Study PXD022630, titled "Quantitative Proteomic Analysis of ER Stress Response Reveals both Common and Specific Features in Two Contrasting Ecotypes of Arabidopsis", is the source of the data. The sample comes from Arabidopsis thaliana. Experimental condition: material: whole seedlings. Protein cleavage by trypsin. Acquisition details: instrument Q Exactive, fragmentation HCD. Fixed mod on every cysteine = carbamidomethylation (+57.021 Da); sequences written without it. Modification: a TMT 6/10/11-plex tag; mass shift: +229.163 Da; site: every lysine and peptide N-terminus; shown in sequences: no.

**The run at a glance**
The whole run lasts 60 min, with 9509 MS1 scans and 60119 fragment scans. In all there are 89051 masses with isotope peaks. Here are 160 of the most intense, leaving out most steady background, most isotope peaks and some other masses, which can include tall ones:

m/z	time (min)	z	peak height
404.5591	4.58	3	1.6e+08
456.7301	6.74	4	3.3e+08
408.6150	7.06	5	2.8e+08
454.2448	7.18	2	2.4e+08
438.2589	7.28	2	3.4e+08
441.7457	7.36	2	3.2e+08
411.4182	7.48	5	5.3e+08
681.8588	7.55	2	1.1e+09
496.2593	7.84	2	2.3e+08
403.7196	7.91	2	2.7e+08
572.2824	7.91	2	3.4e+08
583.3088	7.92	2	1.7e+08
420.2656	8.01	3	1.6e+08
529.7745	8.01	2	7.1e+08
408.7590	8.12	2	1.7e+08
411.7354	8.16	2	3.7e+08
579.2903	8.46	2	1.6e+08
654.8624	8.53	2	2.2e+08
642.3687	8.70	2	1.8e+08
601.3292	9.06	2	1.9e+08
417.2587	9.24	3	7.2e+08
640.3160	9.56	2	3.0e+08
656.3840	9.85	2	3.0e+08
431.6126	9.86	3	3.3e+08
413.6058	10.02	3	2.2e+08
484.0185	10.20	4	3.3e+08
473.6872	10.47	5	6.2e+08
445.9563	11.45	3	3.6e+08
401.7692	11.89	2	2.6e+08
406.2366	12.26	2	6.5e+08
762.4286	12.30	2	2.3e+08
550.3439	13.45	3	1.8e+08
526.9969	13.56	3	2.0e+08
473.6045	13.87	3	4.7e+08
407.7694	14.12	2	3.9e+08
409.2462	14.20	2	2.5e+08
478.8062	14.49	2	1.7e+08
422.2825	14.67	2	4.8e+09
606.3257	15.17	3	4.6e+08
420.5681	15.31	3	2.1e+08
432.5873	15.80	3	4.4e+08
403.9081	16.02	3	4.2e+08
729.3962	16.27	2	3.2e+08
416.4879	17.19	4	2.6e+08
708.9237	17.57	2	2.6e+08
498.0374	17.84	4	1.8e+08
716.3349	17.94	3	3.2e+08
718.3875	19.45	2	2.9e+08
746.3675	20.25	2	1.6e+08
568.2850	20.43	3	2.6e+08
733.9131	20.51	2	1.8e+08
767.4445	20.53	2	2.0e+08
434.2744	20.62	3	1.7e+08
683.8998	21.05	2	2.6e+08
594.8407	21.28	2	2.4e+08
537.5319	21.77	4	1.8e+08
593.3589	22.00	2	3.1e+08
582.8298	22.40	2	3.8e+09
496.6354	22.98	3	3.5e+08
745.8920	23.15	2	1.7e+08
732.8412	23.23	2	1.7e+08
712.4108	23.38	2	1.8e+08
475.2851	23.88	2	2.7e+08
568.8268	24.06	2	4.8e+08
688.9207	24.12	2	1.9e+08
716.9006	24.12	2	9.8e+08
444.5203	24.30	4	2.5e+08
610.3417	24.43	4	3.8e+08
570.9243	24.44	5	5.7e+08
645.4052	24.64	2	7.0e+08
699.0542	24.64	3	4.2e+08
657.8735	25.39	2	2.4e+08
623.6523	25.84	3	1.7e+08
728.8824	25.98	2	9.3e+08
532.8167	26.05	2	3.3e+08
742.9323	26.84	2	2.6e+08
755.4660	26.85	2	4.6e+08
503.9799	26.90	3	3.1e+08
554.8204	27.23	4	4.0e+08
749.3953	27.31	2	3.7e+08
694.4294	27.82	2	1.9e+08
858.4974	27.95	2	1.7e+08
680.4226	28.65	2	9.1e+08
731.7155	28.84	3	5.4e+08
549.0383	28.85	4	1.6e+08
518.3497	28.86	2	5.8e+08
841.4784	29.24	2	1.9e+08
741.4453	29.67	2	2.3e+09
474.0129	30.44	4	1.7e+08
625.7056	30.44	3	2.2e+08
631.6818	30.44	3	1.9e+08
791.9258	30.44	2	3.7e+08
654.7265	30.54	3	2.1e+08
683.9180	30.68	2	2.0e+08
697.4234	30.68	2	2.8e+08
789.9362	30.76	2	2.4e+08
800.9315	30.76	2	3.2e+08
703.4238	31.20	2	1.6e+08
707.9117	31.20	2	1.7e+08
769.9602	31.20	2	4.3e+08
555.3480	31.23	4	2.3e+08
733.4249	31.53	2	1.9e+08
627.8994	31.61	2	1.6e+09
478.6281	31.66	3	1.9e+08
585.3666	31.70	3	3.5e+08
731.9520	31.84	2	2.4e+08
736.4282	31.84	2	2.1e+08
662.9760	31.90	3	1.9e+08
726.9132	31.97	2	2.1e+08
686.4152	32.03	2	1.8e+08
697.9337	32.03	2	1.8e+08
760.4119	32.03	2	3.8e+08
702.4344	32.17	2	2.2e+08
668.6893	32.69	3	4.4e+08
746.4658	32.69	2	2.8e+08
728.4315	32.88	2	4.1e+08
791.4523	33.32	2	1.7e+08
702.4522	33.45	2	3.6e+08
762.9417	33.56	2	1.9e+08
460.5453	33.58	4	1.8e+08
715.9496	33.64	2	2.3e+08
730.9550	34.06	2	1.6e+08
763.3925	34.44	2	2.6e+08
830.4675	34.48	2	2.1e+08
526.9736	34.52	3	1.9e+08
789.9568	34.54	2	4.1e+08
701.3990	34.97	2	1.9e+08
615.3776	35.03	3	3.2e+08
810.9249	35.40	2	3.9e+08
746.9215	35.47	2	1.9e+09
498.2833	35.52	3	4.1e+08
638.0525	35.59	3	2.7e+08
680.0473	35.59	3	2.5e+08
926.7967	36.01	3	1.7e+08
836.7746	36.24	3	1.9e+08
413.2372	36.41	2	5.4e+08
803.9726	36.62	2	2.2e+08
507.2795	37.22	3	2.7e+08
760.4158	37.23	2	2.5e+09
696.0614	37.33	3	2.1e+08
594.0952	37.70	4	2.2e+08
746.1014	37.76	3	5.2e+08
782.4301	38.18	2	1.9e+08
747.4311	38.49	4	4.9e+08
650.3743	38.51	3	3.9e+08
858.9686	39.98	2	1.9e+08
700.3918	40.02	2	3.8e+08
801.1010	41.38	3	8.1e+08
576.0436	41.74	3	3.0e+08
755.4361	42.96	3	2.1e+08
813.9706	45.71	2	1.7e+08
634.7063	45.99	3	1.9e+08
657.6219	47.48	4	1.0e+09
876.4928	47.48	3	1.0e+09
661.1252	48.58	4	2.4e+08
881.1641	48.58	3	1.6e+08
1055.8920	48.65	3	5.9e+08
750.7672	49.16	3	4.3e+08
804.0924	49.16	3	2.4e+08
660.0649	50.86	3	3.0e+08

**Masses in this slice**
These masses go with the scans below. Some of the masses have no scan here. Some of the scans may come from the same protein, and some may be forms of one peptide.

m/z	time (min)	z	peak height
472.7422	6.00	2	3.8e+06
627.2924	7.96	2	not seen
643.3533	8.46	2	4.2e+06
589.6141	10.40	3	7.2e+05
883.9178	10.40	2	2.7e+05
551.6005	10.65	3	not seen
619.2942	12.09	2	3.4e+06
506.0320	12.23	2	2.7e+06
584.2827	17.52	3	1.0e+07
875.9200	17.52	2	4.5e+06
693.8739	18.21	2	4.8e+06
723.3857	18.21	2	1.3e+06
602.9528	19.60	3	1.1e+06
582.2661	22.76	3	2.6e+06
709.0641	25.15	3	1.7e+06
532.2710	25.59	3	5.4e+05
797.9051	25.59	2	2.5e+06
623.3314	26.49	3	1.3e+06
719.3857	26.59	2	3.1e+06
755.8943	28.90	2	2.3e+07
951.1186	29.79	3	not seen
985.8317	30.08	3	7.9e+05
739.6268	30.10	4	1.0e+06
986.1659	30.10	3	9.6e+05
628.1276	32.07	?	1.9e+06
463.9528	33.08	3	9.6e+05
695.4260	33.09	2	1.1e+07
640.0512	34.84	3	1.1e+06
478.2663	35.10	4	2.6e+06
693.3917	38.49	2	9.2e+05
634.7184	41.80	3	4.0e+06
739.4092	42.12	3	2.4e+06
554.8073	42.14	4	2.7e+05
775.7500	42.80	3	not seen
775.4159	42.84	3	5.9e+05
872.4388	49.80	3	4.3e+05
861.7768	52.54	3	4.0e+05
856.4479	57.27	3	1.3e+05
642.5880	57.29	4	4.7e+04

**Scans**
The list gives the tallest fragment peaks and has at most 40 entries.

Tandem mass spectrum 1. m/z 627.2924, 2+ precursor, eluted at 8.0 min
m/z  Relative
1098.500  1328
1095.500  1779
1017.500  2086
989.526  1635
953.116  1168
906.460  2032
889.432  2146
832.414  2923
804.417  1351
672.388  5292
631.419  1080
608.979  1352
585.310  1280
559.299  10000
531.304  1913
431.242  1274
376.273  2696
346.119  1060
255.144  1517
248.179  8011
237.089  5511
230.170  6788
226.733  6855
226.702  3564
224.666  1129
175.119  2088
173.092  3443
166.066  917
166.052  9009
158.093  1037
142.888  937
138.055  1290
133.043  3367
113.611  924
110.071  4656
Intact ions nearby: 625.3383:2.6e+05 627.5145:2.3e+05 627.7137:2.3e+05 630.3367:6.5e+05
Interpreted peaks: 133.043 [immonium C(cam)] | 166.052 [y1] | 173.092 [y2-CH4SO] | 230.170 [intact tag] | 237.089 [y2] | 346.119 [internal CGQ] | 431.242 [b2] | 531.304 [a3] | 559.299 [b3] | 672.388 [b4] | 804.417 [a5] | 832.414 [b5] | 889.432 [b6] | 1017.500 [b7]
Candidate: NSQLCGQAM(ox) (99%)
Protein: Coatomer subunit alpha-2 (At2g21390, Q9SJT9) (or a close relative)

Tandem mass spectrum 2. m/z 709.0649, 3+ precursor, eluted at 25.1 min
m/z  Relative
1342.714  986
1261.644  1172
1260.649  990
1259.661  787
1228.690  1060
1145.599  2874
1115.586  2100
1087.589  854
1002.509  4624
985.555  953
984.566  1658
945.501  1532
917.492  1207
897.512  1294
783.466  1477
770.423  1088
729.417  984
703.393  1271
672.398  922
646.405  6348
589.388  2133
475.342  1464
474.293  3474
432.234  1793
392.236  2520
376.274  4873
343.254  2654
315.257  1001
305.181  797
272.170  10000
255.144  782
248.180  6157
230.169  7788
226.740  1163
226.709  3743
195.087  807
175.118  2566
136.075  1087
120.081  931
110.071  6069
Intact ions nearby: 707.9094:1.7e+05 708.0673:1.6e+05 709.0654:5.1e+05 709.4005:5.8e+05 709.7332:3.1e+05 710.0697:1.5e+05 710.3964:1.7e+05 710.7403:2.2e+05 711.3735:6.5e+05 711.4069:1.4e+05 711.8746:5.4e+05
Interpreted peaks: 110.071 [immonium H] | 195.087 [internal HG] | 230.169 [intact tag] | 315.257 [a1] | 343.254 [b1] | 376.274 [y1] | 392.236 [y5 2+] | 474.293 [b2] | 475.342 [y2] | 589.388 [y3] | 646.405 [y4] | 672.398 [b4] | 703.393 [precursor-NH3 3+] | 729.417 [b5] | 783.466 [y5] | 897.512 [y6] | 917.492 [a7] | 945.501 [b7] | 1002.509 [b8] | 1087.589 [a9] | 1115.586 [b9] | 1228.690 [b10] | 1342.714 [b11]
Candidate: IMPTGSEGILNHGNVK (99%)
Protein: 1-acyl-sn-glycerol-3-phosphate acyltransferase (AXX17_At4g35050, A0A178V0Y8)

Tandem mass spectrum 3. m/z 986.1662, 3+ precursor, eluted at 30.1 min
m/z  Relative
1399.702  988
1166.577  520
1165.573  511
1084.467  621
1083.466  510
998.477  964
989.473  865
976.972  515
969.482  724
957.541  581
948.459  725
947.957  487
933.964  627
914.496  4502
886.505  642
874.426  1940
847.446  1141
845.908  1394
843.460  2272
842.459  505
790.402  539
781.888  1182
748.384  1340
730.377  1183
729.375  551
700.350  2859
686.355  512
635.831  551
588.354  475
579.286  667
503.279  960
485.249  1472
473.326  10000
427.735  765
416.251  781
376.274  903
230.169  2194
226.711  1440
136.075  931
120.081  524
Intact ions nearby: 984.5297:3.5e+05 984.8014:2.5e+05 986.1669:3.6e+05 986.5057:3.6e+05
Interpreted peaks: 120.081 [immonium F] | 136.075 [immonium Y] | 230.169 [intact tag] | 376.274 [y1] | 427.735 [b6 2+] | 473.326 [y2] | 485.249 [b7 2+] | 579.286 [b9 2+] | 588.354 [y3] | 635.831 [b10 2+] | 700.350 [b11 2+] | 730.377 [y4-H2O] | 748.384 [y4] | 781.888 [b12 2+] | 845.908 [b13 2+] | 847.446 [y5] | 874.426 [b14 2+] | 947.957 [b15 2+] | 948.459 [b15 2+ isotope] | 969.482 [b7] | 989.473 [b16-H2O 2+] | 998.477 [b16 2+] | 1399.702 [b11]
Candidate: ANARPDDSTIEYQGFTIVCDPK via the M+1 peak (99%)
Protein: Iron-sulfur assembly protein IscA, chloroplastic (ISCA, Q9XIK3)

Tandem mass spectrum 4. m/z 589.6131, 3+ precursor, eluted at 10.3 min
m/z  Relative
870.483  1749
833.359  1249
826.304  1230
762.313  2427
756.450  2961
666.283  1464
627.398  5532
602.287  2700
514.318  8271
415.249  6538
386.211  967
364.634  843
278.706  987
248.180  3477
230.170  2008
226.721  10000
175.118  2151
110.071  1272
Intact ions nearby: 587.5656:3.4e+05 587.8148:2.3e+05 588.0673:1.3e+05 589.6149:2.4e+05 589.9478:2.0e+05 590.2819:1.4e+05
Interpreted peaks: 175.118 [y1] | 230.170 [intact tag] | 386.211 [y4-CH4SO] | 415.249 [b2] | 514.318 [b3] | 602.287 [y6-CH4SO] | 627.398 [b4] | 666.283 [y6] | 756.450 [b5] | 762.313 [y7-CH4SO] | 826.304 [y7] | 833.359 [y8-CH4SO] | 870.483 [b6]
Candidate: NAVLENACSEM(ox)GAR (99%)
Protein: ATP synthase subunit gamma, mitochondrial (ATPC, Q96250)

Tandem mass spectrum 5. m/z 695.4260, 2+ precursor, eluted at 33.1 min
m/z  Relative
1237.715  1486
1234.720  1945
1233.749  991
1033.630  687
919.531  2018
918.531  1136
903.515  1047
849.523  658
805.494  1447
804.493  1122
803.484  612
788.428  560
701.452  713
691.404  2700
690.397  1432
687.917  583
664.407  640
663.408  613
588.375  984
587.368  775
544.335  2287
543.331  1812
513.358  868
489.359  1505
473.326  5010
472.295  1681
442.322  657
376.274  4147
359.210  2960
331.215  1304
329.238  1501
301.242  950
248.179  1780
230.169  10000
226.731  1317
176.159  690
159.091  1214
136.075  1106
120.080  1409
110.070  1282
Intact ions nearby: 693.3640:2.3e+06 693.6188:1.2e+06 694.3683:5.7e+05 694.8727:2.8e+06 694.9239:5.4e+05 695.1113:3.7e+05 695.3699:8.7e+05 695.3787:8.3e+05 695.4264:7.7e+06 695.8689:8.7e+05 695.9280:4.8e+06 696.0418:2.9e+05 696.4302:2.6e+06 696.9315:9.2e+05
Interpreted peaks: 120.080 [immonium F] | 230.169 [intact tag] | 331.215 [a1] | 359.210 [b1] | 376.274 [y1] | 472.295 [b2] | 473.326 [y2] | 543.331 [b3] | 587.368 [y3] | 690.397 [b4] | 803.484 [b5]
Candidate: ELAFLNPK (99%)
Protein: DNA gyrase subunit B, chloroplastic (GYRBC, Q9SS38) (or a close relative)

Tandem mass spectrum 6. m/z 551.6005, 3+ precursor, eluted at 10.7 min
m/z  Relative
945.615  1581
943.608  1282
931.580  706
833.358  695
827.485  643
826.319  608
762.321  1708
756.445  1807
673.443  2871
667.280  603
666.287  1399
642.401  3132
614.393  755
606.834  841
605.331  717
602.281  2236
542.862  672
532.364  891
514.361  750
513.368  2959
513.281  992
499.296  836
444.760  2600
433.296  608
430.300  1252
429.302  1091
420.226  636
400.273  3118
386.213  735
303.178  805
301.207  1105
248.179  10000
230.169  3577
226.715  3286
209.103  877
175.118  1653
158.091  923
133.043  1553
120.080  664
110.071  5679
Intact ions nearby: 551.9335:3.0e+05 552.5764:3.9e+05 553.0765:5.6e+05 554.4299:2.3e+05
Compared with scan 4, this peptide measures about 114.04 Da lighter. The peaks in common include scan 4's y1, y6 and y7. Moved by the same mass: scan 4's b2 to 301.207 (b1 here), b3 to 400.273 (b2 here), b5 to 642.401 (b4 here), b6 to 756.445 (b5 here).
Interpreted peaks: 133.043 [immonium C(cam)] | 158.091 [y1-NH3] | 175.118 [y1] | 230.169 [intact tag] | 301.207 [b1] | 303.178 [y3] | 386.213 [y4-CH4SO] | 400.273 [b2] | 602.281 [y6-CH4SO] | 642.401 [b4] | 666.287 [y6] | 667.280 [y6 isotope] | 756.445 [b5] | 762.321 [y7-CH4SO] | 826.319 [y7] | 827.485 [b6] | 833.358 [y8-CH4SO]
Candidate: AVLENACSEM(ox)GAR (99%)
Protein: ATP synthase subunit gamma, mitochondrial (ATPC, Q96250)

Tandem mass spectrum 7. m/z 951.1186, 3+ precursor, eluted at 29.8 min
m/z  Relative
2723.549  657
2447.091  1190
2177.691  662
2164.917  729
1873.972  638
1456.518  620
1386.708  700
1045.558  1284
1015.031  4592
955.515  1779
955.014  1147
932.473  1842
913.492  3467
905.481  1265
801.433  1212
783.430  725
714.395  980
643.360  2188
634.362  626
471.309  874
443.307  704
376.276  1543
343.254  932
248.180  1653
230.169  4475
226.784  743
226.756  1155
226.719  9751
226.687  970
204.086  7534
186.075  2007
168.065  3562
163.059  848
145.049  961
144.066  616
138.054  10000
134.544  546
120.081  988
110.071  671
Interpreted peaks: none
Candidate: unknown

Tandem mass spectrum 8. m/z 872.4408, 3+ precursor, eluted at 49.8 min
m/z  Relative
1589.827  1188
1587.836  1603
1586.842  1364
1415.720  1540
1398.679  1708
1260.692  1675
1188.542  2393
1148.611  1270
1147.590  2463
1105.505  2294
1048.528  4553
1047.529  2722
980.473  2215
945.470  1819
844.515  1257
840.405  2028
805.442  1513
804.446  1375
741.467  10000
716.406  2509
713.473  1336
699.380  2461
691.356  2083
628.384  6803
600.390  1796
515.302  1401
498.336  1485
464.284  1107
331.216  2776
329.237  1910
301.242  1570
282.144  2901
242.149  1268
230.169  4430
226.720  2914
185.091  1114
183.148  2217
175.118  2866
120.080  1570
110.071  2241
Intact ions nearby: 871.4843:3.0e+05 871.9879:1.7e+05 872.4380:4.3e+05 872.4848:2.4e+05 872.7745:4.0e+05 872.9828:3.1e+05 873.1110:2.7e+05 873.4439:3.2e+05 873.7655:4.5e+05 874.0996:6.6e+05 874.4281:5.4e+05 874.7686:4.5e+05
Interpreted peaks: 175.118 [y1] | 230.169 [intact tag] | 282.144 [internal PPS] | 331.216 [b1] | 498.336 [y4] | 515.302 [b3] | 600.390 [a4] | 628.384 [b4] | 699.380 [y5-NH3] | 713.473 [a5] | 716.406 [y5] | 741.467 [b5] | 945.470 [y8] | 1105.505 [y9]
Candidate: TPSLLM(ox)PPSPIMCGGDW(diox)PLLR (20%); TPSLLMPPSPIM(ox)CGGDW(diox)PLLR (20%)
Positional isomers that this scan does not fully resolve.
Protein: Coatomer subunit alpha-2 (At2g21390, Q9SJT9), if the peptide is right

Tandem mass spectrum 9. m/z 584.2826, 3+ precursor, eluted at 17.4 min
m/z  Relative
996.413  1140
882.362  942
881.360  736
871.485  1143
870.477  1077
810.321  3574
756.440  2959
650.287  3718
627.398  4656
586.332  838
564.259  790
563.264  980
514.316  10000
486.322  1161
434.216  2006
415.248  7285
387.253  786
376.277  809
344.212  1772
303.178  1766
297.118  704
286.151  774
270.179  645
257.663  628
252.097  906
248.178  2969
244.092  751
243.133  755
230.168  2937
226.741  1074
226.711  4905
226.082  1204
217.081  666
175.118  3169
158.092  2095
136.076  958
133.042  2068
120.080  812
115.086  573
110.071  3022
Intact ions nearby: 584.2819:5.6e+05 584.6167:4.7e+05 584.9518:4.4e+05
Compared with scan 4, this peptide measures about 15.99 Da lighter. Recurring here: that scan's b2, b3, b4, b5, b6 and y1. Shifted by that mass: that scan's y6 to 650.287, y7 to 810.321.
Interpreted peaks: 133.042 [immonium C(cam)] | 158.092 [y1-NH3] | 175.118 [y1] | 217.081 [internal SE] | 226.082 [internal EN-H2O] | 230.168 [intact tag] | 243.133 [internal LE] | 244.092 [internal EN] | 286.151 [y3-NH3] | 303.178 [y3] | 344.212 [b1] | 387.253 [a2] | 415.248 [b2] | 434.216 [y4] | 486.322 [a3] | 514.316 [b3] | 563.264 [y5] | 627.398 [b4] | 650.287 [y6] | 756.440 [b5] | 810.321 [y7] | 870.477 [b6] | 871.485 [b6 isotope] | 881.360 [y8]
Candidate: NAVLENACSEMGAR (99%)
Protein: ATP synthase subunit gamma, mitochondrial (ATPC, Q96250)

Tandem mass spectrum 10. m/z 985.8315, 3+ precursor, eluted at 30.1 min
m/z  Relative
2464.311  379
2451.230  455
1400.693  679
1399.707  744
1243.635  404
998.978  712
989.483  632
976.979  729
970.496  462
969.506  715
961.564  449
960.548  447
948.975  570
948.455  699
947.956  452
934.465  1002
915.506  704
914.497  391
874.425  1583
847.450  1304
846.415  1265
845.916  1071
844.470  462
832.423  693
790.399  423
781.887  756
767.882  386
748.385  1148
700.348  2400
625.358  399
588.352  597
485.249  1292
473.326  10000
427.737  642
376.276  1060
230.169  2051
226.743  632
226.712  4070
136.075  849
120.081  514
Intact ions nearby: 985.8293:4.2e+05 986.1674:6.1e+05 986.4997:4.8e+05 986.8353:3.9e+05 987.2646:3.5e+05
Interpreted peaks: 120.081 [immonium F] | 136.075 [immonium Y] | 230.169 [intact tag] | 376.276 [y1] | 427.737 [b6 2+] | 473.326 [y2] | 485.249 [b7 2+] | 588.352 [y3] | 625.358 [b4-NH3] | 700.348 [b11 2+] | 748.385 [y4] | 781.887 [b12 2+] | 845.916 [b13 2+] | 846.415 [b13 2+ isotope] | 847.450 [y5] | 874.425 [b14 2+] | 947.956 [b15 2+] | 948.455 [b15 2+ isotope] | 960.548 [y6] | 961.564 [y6 isotope] | 969.506 [b7] | 970.496 [b7 isotope] | 989.483 [b16-H2O 2+] | 1399.707 [b11] | 1400.693 [b11 isotope]
Candidate: ANARPDDSTIEYQGFTIVCDPK (99%)
Protein: Iron-sulfur assembly protein IscA, chloroplastic (ISCA, Q9XIK3)

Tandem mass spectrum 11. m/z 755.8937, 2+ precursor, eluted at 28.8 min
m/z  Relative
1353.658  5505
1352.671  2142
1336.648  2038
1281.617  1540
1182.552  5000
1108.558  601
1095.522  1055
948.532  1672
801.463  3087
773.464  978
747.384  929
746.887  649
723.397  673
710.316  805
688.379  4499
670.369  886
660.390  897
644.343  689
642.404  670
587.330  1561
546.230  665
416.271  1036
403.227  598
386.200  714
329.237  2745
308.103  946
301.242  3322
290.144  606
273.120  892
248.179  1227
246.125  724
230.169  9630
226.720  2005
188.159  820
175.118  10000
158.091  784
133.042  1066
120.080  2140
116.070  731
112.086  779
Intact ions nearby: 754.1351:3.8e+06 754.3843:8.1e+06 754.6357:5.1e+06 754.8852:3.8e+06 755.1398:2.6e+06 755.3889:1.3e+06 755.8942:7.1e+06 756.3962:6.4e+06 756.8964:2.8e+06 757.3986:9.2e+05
Interpreted peaks: 112.086 [immonium R-NH3] | 120.080 [immonium F] | 133.042 [immonium C(cam)] | 158.091 [y1-NH3] | 175.118 [y1] | 230.169 [intact tag] | 273.120 [y2-NH3] | 290.144 [y2] | 301.242 [a1] | 308.103 [internal FC] | 329.237 [b1] | 386.200 [y3-NH3] | 403.227 [y3] | 416.271 [b2] | 546.230 [y4-NH3] | 587.330 [b4] | 660.390 [a5] | 670.369 [b5-H2O] | 688.379 [b5] | 710.316 [y5] | 746.887 [precursor-H2O 2+] | 747.384 [precursor-NH3 2+] | 773.464 [a6] | 801.463 [b6] | 948.532 [b7] | 1095.522 [y9] | 1108.558 [b8] | 1182.552 [y10]
Candidate: VSGNTIFCLDR (99%)
Protein: Coatomer subunit alpha-2 (At2g21390, Q9SJT9) (or a close relative)

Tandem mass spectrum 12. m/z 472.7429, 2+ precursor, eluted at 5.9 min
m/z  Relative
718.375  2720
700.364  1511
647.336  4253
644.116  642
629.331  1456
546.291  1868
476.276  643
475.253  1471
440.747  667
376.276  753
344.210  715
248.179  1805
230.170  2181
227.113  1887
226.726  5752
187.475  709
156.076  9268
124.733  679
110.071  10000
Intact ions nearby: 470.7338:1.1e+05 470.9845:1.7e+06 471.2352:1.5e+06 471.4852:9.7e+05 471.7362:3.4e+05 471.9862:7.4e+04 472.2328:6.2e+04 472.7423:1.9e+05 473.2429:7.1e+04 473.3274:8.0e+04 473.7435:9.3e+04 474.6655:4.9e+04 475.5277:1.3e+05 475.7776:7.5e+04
Interpreted peaks: 110.071 [immonium H] | 156.076 [y1] | 227.113 [y2] | 230.170 [intact tag] | 344.210 [b1] | 475.253 [b2] | 546.291 [b3] | 629.331 [b4-H2O] | 647.336 [b4] | 700.364 [b5-H2O] | 718.375 [b5]
Candidate: NMATAAH (99%)
Protein: Coatomer subunit alpha-2 (At2g21390, Q9SJT9)

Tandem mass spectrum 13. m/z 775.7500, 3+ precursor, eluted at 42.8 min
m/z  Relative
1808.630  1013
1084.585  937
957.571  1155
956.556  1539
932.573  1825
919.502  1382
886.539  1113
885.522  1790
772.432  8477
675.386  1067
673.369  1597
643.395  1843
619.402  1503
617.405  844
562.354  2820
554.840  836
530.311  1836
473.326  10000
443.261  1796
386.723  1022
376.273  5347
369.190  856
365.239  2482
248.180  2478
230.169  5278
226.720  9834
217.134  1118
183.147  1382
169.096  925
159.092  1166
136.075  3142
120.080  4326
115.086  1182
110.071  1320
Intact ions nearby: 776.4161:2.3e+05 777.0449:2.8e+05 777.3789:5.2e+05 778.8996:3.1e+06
Interpreted peaks: 120.080 [immonium F] | 136.075 [immonium Y] | 230.169 [intact tag] | 376.273 [y1] | 473.326 [y2] | 530.311 [b4] | 643.395 [b5] | 675.386 [y4] | 772.432 [b6] | 885.522 [b7] | 886.539 [b7 isotope] | 919.502 [y6] | 956.556 [b8] | 957.571 [b8 isotope]
Candidate: AASALELAQAYSPFSDPK via the M+1 peak (90%); AASALELAQ(deam)AYSPFSDPK (10%)
Either deamidation, or the instrument picked a heavier isotope.
Protein: T23J18.15 (Q9LPY6)

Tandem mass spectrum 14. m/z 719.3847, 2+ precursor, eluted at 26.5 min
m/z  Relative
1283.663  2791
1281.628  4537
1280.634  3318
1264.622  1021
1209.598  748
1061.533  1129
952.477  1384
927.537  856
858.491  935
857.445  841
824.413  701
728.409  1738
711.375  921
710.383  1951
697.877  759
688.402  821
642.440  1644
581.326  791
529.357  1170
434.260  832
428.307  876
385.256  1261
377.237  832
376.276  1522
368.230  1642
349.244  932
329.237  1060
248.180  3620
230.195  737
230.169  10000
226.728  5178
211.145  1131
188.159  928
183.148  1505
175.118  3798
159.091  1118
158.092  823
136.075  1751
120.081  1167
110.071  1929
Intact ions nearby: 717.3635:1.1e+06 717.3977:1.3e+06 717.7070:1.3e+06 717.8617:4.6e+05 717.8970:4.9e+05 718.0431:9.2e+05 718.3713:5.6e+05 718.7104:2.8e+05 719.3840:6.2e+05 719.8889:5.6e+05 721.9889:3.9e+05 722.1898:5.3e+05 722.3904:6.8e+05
Interpreted peaks: 120.081 [immonium F] | 158.092 [y1-NH3] | 175.118 [y1] | 230.169 [intact tag] | 349.244 [a1] | 368.230 [y3-NH3] | 377.237 [b1] | 385.256 [y3] | 434.260 [b2] | 581.326 [b3] | 710.383 [b4] | 711.375 [y7-NH3] | 728.409 [y7] | 824.413 [b6] | 857.445 [y8] | 952.477 [b7] | 1061.533 [y10]
Candidate: FGFEGGQTPLR (99%)
Protein: Ribosomal protein L18e/L15 superfamily protein (MUB3.19, Q9FLF3)

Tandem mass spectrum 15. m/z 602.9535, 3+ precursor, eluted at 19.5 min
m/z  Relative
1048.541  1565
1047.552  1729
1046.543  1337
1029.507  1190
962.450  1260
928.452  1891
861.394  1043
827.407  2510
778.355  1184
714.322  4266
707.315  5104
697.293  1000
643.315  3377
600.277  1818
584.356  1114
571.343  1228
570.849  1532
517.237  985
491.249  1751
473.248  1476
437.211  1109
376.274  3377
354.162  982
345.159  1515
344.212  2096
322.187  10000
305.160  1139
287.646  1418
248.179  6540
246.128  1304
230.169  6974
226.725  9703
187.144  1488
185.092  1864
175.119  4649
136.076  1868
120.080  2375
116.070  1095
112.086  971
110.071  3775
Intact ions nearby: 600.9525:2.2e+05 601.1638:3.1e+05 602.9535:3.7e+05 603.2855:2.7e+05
Interpreted peaks: 112.086 [immonium R-NH3] | 120.080 [immonium F] | 136.076 [immonium Y] | 175.119 [y1] | 230.169 [intact tag] | 305.160 [y2-NH3] | 322.187 [y2] | 344.212 [b1] | 437.211 [y3] | 491.249 [b2] | 600.277 [y4] | 643.315 [b4-CH4SO] | 697.293 [y5-NH3] | 707.315 [b4] | 714.322 [y5] | 778.355 [b5] | 827.407 [y6] | 861.394 [b6-H2O] | 928.452 [y7] | 962.450 [b7-H2O] | 1029.507 [y8]
Candidate: NM(ox)TDATTLNYDFR (99%)
Protein: Coatomer subunit alpha-2 (At2g21390, Q9SJT9)

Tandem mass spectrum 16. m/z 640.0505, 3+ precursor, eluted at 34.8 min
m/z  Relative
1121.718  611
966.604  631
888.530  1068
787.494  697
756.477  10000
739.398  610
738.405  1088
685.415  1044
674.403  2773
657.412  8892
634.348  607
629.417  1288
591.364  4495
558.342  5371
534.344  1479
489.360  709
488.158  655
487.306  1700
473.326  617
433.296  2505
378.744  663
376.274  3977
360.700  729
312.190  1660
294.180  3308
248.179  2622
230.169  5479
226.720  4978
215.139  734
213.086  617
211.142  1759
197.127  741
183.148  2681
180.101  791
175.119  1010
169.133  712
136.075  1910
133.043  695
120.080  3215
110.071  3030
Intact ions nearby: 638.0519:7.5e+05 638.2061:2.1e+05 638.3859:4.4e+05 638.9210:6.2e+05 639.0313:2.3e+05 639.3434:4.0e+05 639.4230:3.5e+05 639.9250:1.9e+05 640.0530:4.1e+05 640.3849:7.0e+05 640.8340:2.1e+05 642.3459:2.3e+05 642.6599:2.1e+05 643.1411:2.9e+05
Interpreted peaks: 169.133 [internal VP-CO] | 183.148 [internal PI-CO] | 197.127 [internal VP] | 211.142 [internal PI] | 215.139 [internal IT] | 230.169 [intact tag] | 294.180 [internal PIT-H2O] | 312.190 [internal PIT] | 360.700 [y5-H2O 2+] | 376.274 [y1] | 433.296 [y2] | 487.306 [b3] | 534.344 [y3] | 558.342 [b4] | 591.364 [y4] | 629.417 [a5] | 657.412 [b5] | 674.403 [y5-CH4SO] | 738.405 [y5] | 739.398 [y5 isotope] | 756.477 [b6] | 787.494 [y6-CH4SO] | 888.530 [y7-CH4SO]
Candidate: TGVAVVPITLM(ox)GTGK (99%)
Protein: 1-acyl-sn-glycerol-3-phosphate acyltransferase (AXX17_At4g35050, A0A178V0Y8)

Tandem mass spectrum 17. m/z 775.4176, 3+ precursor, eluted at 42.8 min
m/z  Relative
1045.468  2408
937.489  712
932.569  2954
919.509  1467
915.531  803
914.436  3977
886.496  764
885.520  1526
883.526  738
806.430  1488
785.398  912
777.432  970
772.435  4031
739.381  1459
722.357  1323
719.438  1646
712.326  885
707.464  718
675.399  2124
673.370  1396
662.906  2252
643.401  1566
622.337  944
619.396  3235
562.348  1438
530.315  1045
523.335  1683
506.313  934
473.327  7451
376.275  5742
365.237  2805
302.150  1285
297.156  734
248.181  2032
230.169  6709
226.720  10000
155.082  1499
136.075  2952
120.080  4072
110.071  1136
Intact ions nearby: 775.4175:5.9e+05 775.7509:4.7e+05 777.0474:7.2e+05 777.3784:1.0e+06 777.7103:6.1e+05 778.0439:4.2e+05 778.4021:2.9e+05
Interpreted peaks: 120.080 [immonium F] | 136.075 [immonium Y] | 230.169 [intact tag] | 376.275 [y1] | 473.327 [y2] | 530.315 [b4] | 643.401 [b5] | 675.399 [y4] | 772.435 [b6] | 885.520 [b7] | 919.509 [y6]
Candidate: AASALELAQAYSPFSDPK (90%)
Protein: T23J18.15 (Q9LPY6)

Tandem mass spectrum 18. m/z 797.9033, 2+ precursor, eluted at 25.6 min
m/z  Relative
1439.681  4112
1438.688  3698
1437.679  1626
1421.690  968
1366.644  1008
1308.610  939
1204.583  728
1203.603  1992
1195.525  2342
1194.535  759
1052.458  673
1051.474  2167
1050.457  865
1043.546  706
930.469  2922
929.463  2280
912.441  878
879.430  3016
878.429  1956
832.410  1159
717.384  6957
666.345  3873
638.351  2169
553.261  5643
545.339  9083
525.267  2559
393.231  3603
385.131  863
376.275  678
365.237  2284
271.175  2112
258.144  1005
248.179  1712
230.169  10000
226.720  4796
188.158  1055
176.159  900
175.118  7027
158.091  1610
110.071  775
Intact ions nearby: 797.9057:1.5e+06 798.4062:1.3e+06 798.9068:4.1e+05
Interpreted peaks: 158.091 [y1-NH3] | 175.118 [y1] | 230.169 [intact tag] | 258.144 [internal SGI] | 271.175 [y2-NH3] | 365.237 [a1] | 385.131 [internal PN(deam)GD] | 393.231 [b1] | 525.267 [a2] | 545.339 [y5] | 553.261 [b2] | 638.351 [a3] | 666.345 [b3] | 717.384 [y7] | 832.410 [y8] | 878.429 [b5] | 912.441 [y9-NH3] | 929.463 [y9] | 1050.457 [b7] | 1194.535 [b9]
Candidate: YCLPN(deam)GDSGIIR (99%)
Protein: Coatomer subunit alpha-2 (At2g21390, Q9SJT9) (or a close relative)

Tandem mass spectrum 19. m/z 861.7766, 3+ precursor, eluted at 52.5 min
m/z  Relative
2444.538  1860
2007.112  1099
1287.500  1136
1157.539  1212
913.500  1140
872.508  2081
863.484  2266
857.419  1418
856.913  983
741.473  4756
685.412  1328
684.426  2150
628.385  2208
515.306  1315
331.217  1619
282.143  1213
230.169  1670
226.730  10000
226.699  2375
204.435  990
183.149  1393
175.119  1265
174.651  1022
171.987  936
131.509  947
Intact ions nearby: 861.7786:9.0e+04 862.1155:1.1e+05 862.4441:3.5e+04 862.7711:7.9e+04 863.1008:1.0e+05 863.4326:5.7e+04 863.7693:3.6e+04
Interpreted peaks: 175.119 [y1] | 230.169 [intact tag] | 282.143 [internal PPS] | 331.217 [b1] | 515.306 [b3] | 628.385 [b4] | 684.426 [y5] | 741.473 [b5] | 872.508 [b6] | 913.500 [y8]
Candidate: TPSLLMPPSPIM(ox)CGGDWPLLR (90%)
Protein: Coatomer subunit alpha-2 (At2g21390, Q9SJT9)

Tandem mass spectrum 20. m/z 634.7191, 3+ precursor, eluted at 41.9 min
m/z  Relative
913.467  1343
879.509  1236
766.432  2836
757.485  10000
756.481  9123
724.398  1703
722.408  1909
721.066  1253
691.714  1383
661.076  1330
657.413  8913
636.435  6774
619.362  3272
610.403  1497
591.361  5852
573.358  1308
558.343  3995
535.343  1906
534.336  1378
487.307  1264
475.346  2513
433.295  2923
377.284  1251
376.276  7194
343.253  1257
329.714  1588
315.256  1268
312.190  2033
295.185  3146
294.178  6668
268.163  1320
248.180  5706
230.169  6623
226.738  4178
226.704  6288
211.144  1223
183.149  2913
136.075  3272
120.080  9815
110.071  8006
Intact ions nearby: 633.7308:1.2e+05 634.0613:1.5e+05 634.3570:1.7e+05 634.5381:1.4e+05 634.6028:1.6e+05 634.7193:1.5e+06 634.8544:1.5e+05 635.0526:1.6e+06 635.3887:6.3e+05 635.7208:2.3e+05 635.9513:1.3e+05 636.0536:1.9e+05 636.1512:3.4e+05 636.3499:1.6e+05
Compared with scan 16, the neutral mass is about 15.99 Da lighter. The peaks in common include that scan's b3, b4, b5, b6, y1, y2, y3 and y4. Shifted by that mass: that scan's y5 to 722.408.
Interpreted peaks: 230.169 [intact tag] | 294.178 [internal PIT-H2O] | 295.185 [internal PIT-H2O isotope] | 312.190 [internal PIT] | 376.276 [y1] | 377.284 [y1 isotope] | 433.295 [y2] | 487.307 [b3] | 534.336 [y3] | 558.343 [b4] | 573.358 [y4-H2O] | 591.361 [y4] | 657.413 [b5] | 722.408 [y5] | 756.481 [b6]
Candidate: TGVAVVPITLMGTGK (99%)
Protein: 1-acyl-sn-glycerol-3-phosphate acyltransferase (AXX17_At4g35050, A0A178V0Y8)

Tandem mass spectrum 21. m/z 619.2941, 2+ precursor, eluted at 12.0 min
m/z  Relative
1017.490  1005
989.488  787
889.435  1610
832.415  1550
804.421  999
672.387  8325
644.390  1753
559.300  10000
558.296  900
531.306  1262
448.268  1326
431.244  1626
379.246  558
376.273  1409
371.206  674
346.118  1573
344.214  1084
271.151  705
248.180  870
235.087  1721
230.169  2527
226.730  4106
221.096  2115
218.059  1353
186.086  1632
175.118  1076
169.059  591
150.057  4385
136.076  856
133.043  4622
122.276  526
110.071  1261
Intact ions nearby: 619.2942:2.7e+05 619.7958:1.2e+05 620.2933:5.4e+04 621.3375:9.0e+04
Compared with scan 1, the neutral mass is about 16.00 Da lighter. The peaks in common include scan 1's b2, b3, b4, b5, b6 and b7. Moved by the same mass: scan 1's y1 to 150.057, y2 to 221.096.
Interpreted peaks: 133.043 [immonium C(cam)] | 150.057 [y1] | 186.086 [internal GQ] | 218.059 [internal CG] | 221.096 [y2] | 230.169 [intact tag] | 344.214 [b1] | 346.118 [internal CGQ] | 431.244 [b2] | 531.306 [a3] | 559.300 [b3] | 644.390 [a4] | 672.387 [b4] | 804.421 [a5] | 832.415 [b5] | 889.435 [b6] | 989.488 [a7] | 1017.490 [b7]
Candidate: NSQLCGQAM (99%)
Protein: Coatomer subunit alpha-2 (At2g21390, Q9SJT9) (or a close relative)

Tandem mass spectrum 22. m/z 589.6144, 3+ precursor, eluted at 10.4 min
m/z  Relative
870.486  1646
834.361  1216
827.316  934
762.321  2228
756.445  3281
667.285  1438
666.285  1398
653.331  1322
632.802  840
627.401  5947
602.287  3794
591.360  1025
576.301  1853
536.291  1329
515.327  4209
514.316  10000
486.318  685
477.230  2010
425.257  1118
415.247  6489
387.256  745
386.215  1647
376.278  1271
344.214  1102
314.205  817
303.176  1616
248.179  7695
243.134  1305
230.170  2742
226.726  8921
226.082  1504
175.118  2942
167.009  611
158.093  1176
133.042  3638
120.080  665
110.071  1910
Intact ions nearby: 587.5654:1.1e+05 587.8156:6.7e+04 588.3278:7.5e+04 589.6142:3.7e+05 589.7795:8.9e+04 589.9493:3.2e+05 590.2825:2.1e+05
The same precursor as scan 4 and at about the same time. Shared peaks include that scan's b2, b3, b4, b5, b6, y1 and y6.
Interpreted peaks: 133.042 [immonium C(cam)] | 158.093 [y1-NH3] | 175.118 [y1] | 230.170 [intact tag] | 303.176 [y3] | 344.214 [b1] | 386.215 [y4-CH4SO] | 387.256 [a2] | 415.247 [b2] | 486.318 [a3] | 514.316 [b3] | 515.327 [b3 isotope] | 602.287 [y6-CH4SO] | 627.401 [b4] | 666.285 [y6] | 756.445 [b5] | 762.321 [y7-CH4SO] | 870.486 [b6]
Candidate: NAVLENACSEM(ox)GAR (99%)
Protein: ATP synthase subunit gamma, mitochondrial (ATPC, Q96250)

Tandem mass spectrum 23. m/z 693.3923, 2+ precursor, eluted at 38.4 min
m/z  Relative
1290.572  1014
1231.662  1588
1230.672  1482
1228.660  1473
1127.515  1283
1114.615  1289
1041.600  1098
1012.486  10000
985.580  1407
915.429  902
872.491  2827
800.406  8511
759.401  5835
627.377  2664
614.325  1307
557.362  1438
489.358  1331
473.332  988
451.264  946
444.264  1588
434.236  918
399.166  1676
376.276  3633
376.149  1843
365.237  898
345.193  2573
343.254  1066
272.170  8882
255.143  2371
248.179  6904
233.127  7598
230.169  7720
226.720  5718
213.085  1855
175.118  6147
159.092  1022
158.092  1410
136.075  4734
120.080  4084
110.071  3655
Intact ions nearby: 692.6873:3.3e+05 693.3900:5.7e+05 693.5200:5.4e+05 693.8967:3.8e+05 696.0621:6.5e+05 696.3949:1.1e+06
Interpreted peaks: 158.092 [y1-NH3] | 175.118 [y1] | 230.169 [intact tag] | 255.143 [y2-NH3] | 272.170 [y2] | 345.193 [b1] | 444.264 [b2] | 557.362 [b3] | 627.377 [y5] | 759.401 [b5] | 872.491 [b6] | 985.580 [b7] | 1041.600 [y9] | 1114.615 [b8]
Candidate: DVLSDLLEPR (99%)
Protein: Ethylene receptor 1 (ETR1, P49333)

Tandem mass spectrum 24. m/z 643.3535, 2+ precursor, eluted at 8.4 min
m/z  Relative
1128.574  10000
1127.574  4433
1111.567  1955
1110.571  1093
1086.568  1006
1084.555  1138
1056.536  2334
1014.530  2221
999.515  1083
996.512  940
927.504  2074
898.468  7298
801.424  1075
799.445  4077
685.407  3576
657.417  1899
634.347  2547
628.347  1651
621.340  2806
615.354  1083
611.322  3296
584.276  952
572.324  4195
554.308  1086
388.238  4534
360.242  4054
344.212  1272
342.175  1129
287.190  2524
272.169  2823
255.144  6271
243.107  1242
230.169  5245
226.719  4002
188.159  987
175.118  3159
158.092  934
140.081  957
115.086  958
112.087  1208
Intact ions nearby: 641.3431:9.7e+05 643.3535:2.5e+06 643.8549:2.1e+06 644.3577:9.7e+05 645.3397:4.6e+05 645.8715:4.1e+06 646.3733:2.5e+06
Interpreted peaks: 112.087 [immonium R-NH3] | 158.092 [y1-NH3] | 175.118 [y1] | 230.169 [intact tag] | 243.107 [internal NQ] | 255.144 [y2-NH3] | 272.169 [y2] | 287.190 [b1] | 342.175 [y3-NH3] | 360.242 [a2] | 388.238 [b2] | 554.308 [b4-H2O] | 572.324 [b4] | 584.276 [y5-NH3] | 634.347 [precursor-H2O 2+] | 657.417 [a5] | 685.407 [b5] | 799.445 [b6] | 801.424 [y7] | 898.468 [y8] | 927.504 [b7] | 996.512 [b8-H2O] | 999.515 [y9] | 1014.530 [b8]
Candidate: GTPSLNQSPR (99%)
Protein: Coatomer subunit alpha-2 (At2g21390, Q9SJT9) (or a close relative)

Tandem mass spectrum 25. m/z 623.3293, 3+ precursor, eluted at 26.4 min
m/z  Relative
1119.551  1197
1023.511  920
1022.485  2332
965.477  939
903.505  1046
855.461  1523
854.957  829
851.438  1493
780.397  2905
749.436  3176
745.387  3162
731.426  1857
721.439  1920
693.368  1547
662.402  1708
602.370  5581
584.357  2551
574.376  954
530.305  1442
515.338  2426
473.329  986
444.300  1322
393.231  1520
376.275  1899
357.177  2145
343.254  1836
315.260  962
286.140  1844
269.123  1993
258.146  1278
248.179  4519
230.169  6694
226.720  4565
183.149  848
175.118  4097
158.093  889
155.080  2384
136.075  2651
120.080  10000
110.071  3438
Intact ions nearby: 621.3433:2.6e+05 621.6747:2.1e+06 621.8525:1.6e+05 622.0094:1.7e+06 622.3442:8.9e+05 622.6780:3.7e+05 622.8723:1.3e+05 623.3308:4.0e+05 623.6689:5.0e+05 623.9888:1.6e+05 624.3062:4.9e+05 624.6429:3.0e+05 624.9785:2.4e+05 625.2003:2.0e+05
Interpreted peaks: 120.080 [immonium F] | 136.075 [immonium Y] | 155.080 [internal PG] | 158.093 [y1-NH3] | 175.118 [y1] | 230.169 [intact tag] | 269.123 [internal PGN] | 315.260 [a1] | 343.254 [b1] | 444.300 [b2] | 515.338 [b3] | 530.305 [y4] | 574.376 [a4] | 584.357 [b4-H2O] | 602.370 [b4] | 693.368 [y5] | 721.439 [a5] | 731.426 [b5-H2O] | 749.436 [b5] | 780.397 [y6] | 851.438 [y7] | 903.505 [b7] | 965.477 [y8] | 1119.551 [y10]
Candidate: ITASFPGNASYNIQR (99%)
Protein: DNA gyrase subunit B, chloroplastic (GYRBC, Q9SS38)

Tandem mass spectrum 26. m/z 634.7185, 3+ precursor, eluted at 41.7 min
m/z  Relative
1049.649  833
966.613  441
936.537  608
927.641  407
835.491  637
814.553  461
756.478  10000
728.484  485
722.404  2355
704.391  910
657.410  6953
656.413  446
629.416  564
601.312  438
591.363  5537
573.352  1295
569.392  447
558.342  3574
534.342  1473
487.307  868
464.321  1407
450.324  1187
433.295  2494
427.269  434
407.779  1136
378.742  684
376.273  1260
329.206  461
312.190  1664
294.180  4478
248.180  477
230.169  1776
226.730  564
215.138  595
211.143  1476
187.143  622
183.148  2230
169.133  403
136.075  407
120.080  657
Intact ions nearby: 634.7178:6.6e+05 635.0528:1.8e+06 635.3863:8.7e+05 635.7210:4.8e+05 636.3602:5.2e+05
Same precursor as scan 20 and at about the same time. Recurring here: scan 20's b4, b5, b6, y1, y2, y3, y4 and y5.
Interpreted peaks: 183.148 [internal PI-CO] | 187.143 [internal IT-CO] | 211.143 [internal PI] | 215.138 [internal IT] | 230.169 [intact tag] | 294.180 [internal PIT-H2O] | 312.190 [internal PIT] | 376.273 [y1] | 433.295 [y2] | 487.307 [b3] | 534.342 [y3] | 558.342 [b4] | 573.352 [y4-H2O] | 591.363 [y4] | 629.416 [a5] | 657.410 [b5] | 704.391 [y5-H2O] | 722.404 [y5] | 728.484 [a6] | 756.478 [b6] | 835.491 [y6] | 936.537 [y7] | 966.613 [b8]
Candidate: TGVAVVPITLMGTGK (99%)
Protein: 1-acyl-sn-glycerol-3-phosphate acyltransferase (AXX17_At4g35050, A0A178V0Y8)

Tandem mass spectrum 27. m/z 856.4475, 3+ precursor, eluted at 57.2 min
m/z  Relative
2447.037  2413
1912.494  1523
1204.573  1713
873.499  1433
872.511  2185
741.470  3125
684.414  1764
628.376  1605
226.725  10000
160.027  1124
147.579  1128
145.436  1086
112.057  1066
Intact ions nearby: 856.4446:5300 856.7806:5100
Compared with scan 19, the neutral mass is about 15.99 Da lighter. The peaks in common include that scan's b4, b5, b6 and y5.
Interpreted peaks: 628.376 [b4] | 684.414 [y5] | 741.470 [b5] | 872.511 [b6] | 873.499 [b6 isotope] | 1204.573 [y10]
Candidate: TPSLLMPPSPIMCGGDWPLLR (90%)
Protein: Coatomer subunit alpha-2 (At2g21390, Q9SJT9)

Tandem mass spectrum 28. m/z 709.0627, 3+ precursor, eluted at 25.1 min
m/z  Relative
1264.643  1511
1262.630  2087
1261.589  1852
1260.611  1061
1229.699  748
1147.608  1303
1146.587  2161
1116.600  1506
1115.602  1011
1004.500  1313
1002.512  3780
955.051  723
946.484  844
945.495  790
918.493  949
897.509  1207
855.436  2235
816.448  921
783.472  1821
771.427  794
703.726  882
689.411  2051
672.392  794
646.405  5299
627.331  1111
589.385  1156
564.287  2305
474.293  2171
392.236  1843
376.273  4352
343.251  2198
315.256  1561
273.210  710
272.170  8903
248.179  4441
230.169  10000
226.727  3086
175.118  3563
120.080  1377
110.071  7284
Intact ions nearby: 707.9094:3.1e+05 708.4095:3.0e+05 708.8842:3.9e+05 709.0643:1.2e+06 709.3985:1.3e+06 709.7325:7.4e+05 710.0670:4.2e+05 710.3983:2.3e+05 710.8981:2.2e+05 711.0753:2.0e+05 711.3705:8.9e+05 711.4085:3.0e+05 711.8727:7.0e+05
The same precursor as scan 2 and at about the same time. Recurring here: that scan's b8, b9, y1, y3, y4, y5, y5 2+ and y6.
Interpreted peaks: 110.071 [immonium H] | 230.169 [intact tag] | 315.256 [a1] | 343.251 [b1] | 376.273 [y1] | 392.236 [y5 2+] | 474.293 [b2] | 589.385 [y3] | 646.405 [y4] | 672.392 [b4] | 783.472 [y5] | 816.448 [b6] | 897.509 [y6] | 945.495 [b7] | 946.484 [b7 isotope] | 1002.512 [b8] | 1115.602 [b9]
Candidate: IMPTGSEGILNHGNVK (99%)
Protein: 1-acyl-sn-glycerol-3-phosphate acyltransferase (AXX17_At4g35050, A0A178V0Y8)

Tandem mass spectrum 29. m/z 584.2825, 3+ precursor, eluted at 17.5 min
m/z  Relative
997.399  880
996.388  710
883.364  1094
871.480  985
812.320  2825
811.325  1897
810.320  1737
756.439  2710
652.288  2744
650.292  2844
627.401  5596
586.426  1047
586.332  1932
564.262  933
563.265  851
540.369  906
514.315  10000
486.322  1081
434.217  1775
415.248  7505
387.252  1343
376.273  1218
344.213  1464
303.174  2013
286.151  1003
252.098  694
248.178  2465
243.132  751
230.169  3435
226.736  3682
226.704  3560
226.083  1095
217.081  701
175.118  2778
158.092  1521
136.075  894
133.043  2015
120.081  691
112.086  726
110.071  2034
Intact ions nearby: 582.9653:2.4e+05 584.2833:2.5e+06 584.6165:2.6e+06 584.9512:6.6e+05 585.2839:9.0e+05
Same precursor as scan 9 and at about the same time. Recurring here: scan 9's b4, b5, y1, y3, y4, y5, y6 and y7.
Interpreted peaks: 112.086 [immonium R-NH3] | 133.043 [immonium C(cam)] | 158.092 [y1-NH3] | 175.118 [y1] | 217.081 [internal SE] | 230.169 [intact tag] | 243.132 [internal LE] | 286.151 [y3-NH3] | 303.174 [y3] | 344.213 [b1] | 387.252 [a2] | 415.248 [b2] | 434.217 [y4] | 486.322 [a3] | 514.315 [b3] | 563.265 [y5] | 627.401 [b4] | 650.292 [y6] | 756.439 [b5] | 810.320 [y7]
Candidate: NAVLENACSEMGAR (99%)
Protein: ATP synthase subunit gamma, mitochondrial (ATPC, Q96250)

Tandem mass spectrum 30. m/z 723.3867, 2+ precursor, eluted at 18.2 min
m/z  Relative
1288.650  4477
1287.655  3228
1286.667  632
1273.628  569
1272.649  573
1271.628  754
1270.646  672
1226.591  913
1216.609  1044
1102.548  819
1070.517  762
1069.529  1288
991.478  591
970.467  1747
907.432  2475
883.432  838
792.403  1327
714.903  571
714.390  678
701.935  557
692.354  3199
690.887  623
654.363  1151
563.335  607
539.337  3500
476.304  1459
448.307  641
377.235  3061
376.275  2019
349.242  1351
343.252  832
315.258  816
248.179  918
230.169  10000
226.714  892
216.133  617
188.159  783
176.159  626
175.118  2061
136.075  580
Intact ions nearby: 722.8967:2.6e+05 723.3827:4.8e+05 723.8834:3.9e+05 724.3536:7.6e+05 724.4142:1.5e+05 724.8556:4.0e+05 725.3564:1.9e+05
Interpreted peaks: 136.075 [immonium Y] | 230.169 [intact tag] | 349.242 [a1] | 376.275 [y1] | 377.235 [b1] | 448.307 [a2] | 476.304 [b2] | 539.337 [y2] | 563.335 [b3] | 654.363 [y3] | 714.390 [precursor-H2O 2+] | 714.903 [precursor-H2O 2+ isotope] | 792.403 [b6] | 883.432 [y6] | 907.432 [b7] | 970.467 [y7] | 1069.529 [y8] | 1070.517 [y8 isotope]
Candidate: FVSGGDDYK (99%)
Protein: Coatomer subunit alpha-2 (At2g21390, Q9SJT9) (or a close relative)

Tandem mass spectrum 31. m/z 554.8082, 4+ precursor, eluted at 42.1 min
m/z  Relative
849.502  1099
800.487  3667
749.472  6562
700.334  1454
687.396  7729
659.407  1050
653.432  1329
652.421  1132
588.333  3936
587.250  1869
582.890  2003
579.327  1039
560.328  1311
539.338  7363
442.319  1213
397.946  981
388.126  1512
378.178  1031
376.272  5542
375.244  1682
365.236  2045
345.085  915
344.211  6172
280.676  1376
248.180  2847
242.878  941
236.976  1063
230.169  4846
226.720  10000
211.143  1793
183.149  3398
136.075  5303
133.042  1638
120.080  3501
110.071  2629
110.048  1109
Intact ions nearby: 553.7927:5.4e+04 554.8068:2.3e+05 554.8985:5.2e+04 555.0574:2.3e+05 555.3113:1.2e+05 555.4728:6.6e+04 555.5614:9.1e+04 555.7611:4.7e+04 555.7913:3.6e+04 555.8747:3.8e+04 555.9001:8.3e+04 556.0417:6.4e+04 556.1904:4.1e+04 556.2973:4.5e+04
Interpreted peaks: 120.080 [immonium F] | 133.042 [immonium C(cam)] | 136.075 [immonium Y] | 183.149 [internal PI-CO] | 211.143 [internal PI] | 230.169 [intact tag] | 344.211 [b1] | 375.244 [y4 2+] | 376.272 [y1] | 539.338 [y2] | 560.328 [a3] | 588.333 [b3] | 652.421 [y3] | 659.407 [a4] | 687.396 [b4] | 749.472 [y4] | 800.487 [b5]
Candidate: NPFVICGSTYVPIYK (99%)
Protein: Coatomer subunit alpha-2 (At2g21390, Q9SJT9)

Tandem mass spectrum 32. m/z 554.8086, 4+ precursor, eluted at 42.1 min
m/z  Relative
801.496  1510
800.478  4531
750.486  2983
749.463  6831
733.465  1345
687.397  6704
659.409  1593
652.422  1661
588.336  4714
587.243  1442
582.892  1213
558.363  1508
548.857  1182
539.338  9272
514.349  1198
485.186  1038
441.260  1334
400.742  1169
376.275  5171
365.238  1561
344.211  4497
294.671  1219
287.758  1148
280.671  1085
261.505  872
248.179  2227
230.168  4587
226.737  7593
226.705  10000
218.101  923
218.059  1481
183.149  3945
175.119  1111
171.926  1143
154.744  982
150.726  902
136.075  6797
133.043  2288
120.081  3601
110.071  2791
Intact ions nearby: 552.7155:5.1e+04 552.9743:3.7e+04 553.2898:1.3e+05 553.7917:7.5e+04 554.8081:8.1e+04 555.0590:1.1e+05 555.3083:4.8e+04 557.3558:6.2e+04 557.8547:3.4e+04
The same precursor as scan 31 and at about the same time. The peaks in common include scan 31's b1, b3, b4, b5, y1, y2, y3 and y4.
Interpreted peaks: 120.081 [immonium F] | 133.043 [immonium C(cam)] | 136.075 [immonium Y] | 218.059 [internal CG] | 230.168 [intact tag] | 344.211 [b1] | 376.275 [y1] | 441.260 [b2] | 539.338 [y2] | 588.336 [b3] | 652.422 [y3] | 659.409 [a4] | 687.397 [b4] | 749.463 [y4] | 800.478 [b5]
Candidate: NPFVICGSTYVPIYK (99%)
Protein: Coatomer subunit alpha-2 (At2g21390, Q9SJT9)

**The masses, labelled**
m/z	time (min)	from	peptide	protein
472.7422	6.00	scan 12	NMATAAH	At2g21390
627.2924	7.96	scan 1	NSQLCGQAM(ox)	At2g21390 (or a close relative)
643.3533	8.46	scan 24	GTPSLNQSPR	At2g21390 (or a close relative)
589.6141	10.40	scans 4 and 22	NAVLENACSEM(ox)GAR	ATPC
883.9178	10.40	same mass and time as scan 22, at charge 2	NAVLENACSEM(ox)GAR	ATPC
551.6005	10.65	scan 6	AVLENACSEM(ox)GAR	ATPC
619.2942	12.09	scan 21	NSQLCGQAM	At2g21390 (or a close relative)
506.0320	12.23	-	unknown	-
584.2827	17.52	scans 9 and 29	NAVLENACSEMGAR	ATPC
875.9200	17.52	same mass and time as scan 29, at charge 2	NAVLENACSEMGAR	ATPC
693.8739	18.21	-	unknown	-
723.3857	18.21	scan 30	FVSGGDDYK	At2g21390 (or a close relative)
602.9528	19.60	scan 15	NM(ox)TDATTLNYDFR	At2g21390
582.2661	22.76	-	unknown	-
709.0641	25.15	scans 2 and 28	IMPTGSEGILNHGNVK	1-acyl-sn-glycerol-3-phosphate acyltransferase (A0A178V0Y8)
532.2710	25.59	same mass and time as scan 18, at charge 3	YCLPN(deam)GDSGIIR	At2g21390 (or a close relative)
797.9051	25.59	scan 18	YCLPN(deam)GDSGIIR	At2g21390 (or a close relative)
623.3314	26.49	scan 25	ITASFPGNASYNIQR	GYRBC
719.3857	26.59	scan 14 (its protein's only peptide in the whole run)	FGFEGGQTPLR	MUB3.19 (rests on one peptide)
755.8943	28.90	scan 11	VSGNTIFCLDR	At2g21390 (or a close relative)
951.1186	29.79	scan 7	unknown	-
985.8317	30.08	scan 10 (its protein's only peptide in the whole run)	ANARPDDSTIEYQGFTIVCDPK	ISCA (rests on one peptide)
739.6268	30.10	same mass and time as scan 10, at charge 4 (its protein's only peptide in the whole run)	ANARPDDSTIEYQGFTIVCDPK	ISCA (rests on one peptide)
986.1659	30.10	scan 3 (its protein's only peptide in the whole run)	ANARPDDSTIEYQGFTIVCDPK via the M+1 peak	ISCA (rests on one peptide)
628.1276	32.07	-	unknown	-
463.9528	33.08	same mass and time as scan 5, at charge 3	ELAFLNPK	GYRBC (or a close relative)
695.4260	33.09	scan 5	ELAFLNPK	GYRBC (or a close relative)
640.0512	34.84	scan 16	TGVAVVPITLM(ox)GTGK	1-acyl-sn-glycerol-3-phosphate acyltransferase (A0A178V0Y8)
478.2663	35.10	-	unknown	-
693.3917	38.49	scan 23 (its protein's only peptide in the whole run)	DVLSDLLEPR	ETR1 (rests on one peptide)
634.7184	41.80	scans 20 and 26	TGVAVVPITLMGTGK	1-acyl-sn-glycerol-3-phosphate acyltransferase (A0A178V0Y8)
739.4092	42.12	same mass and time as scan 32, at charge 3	NPFVICGSTYVPIYK	At2g21390
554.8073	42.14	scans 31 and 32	NPFVICGSTYVPIYK	At2g21390
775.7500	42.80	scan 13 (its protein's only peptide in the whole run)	AASALELAQAYSPFSDPK via the M+1 peak	T23J18.15 (Q9LPY6) (rests on one peptide)
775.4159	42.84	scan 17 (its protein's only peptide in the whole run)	AASALELAQAYSPFSDPK	T23J18.15 (Q9LPY6) (rests on one peptide)
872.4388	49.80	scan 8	TPSLLM(ox)PPSPIMCGGDW(diox)PLLR (only a guess)	At2g21390, if the peptide is right
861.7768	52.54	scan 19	TPSLLMPPSPIM(ox)CGGDWPLLR	At2g21390
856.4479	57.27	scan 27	TPSLLMPPSPIMCGGDWPLLR	At2g21390
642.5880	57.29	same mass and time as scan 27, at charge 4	TPSLLMPPSPIMCGGDWPLLR	At2g21390

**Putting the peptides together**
- Scans 1, 11, 12, 15, 18, 19, 21, 24, 27, 30, 31 and 32: 9 peptides of Coatomer subunit alpha-2 (At2g21390, Q9SJT9). These scans cover residues 66-74, 360-369, 553-564, 575-585, 619-627, 792-812, 1110-1116 and 1145-1172 of its 1218 residues. 5 of the peptides could also come from a close relative. Scan 8 may belong here too.
- Scans 2, 16, 20, 26 and 28: 2 peptides of 1-acyl-sn-glycerol-3-phosphate acyltransferase (AXX17_At4g35050, A0A178V0Y8). These scans cover residues 297-327 of its 356 residues.
- Scans 4, 6, 9, 22 and 29: 2 peptides of ATP synthase subunit gamma, mitochondrial (ATPC, Q96250). These scans cover residues 264-277 of its 325 residues.
- Scans 5 and 25: 2 peptides of DNA gyrase subunit B, chloroplastic (GYRBC, Q9SS38). These scans cover residues 282-289 and 648-662 of its 730 residues. 1 of the peptides could also come from a close relative.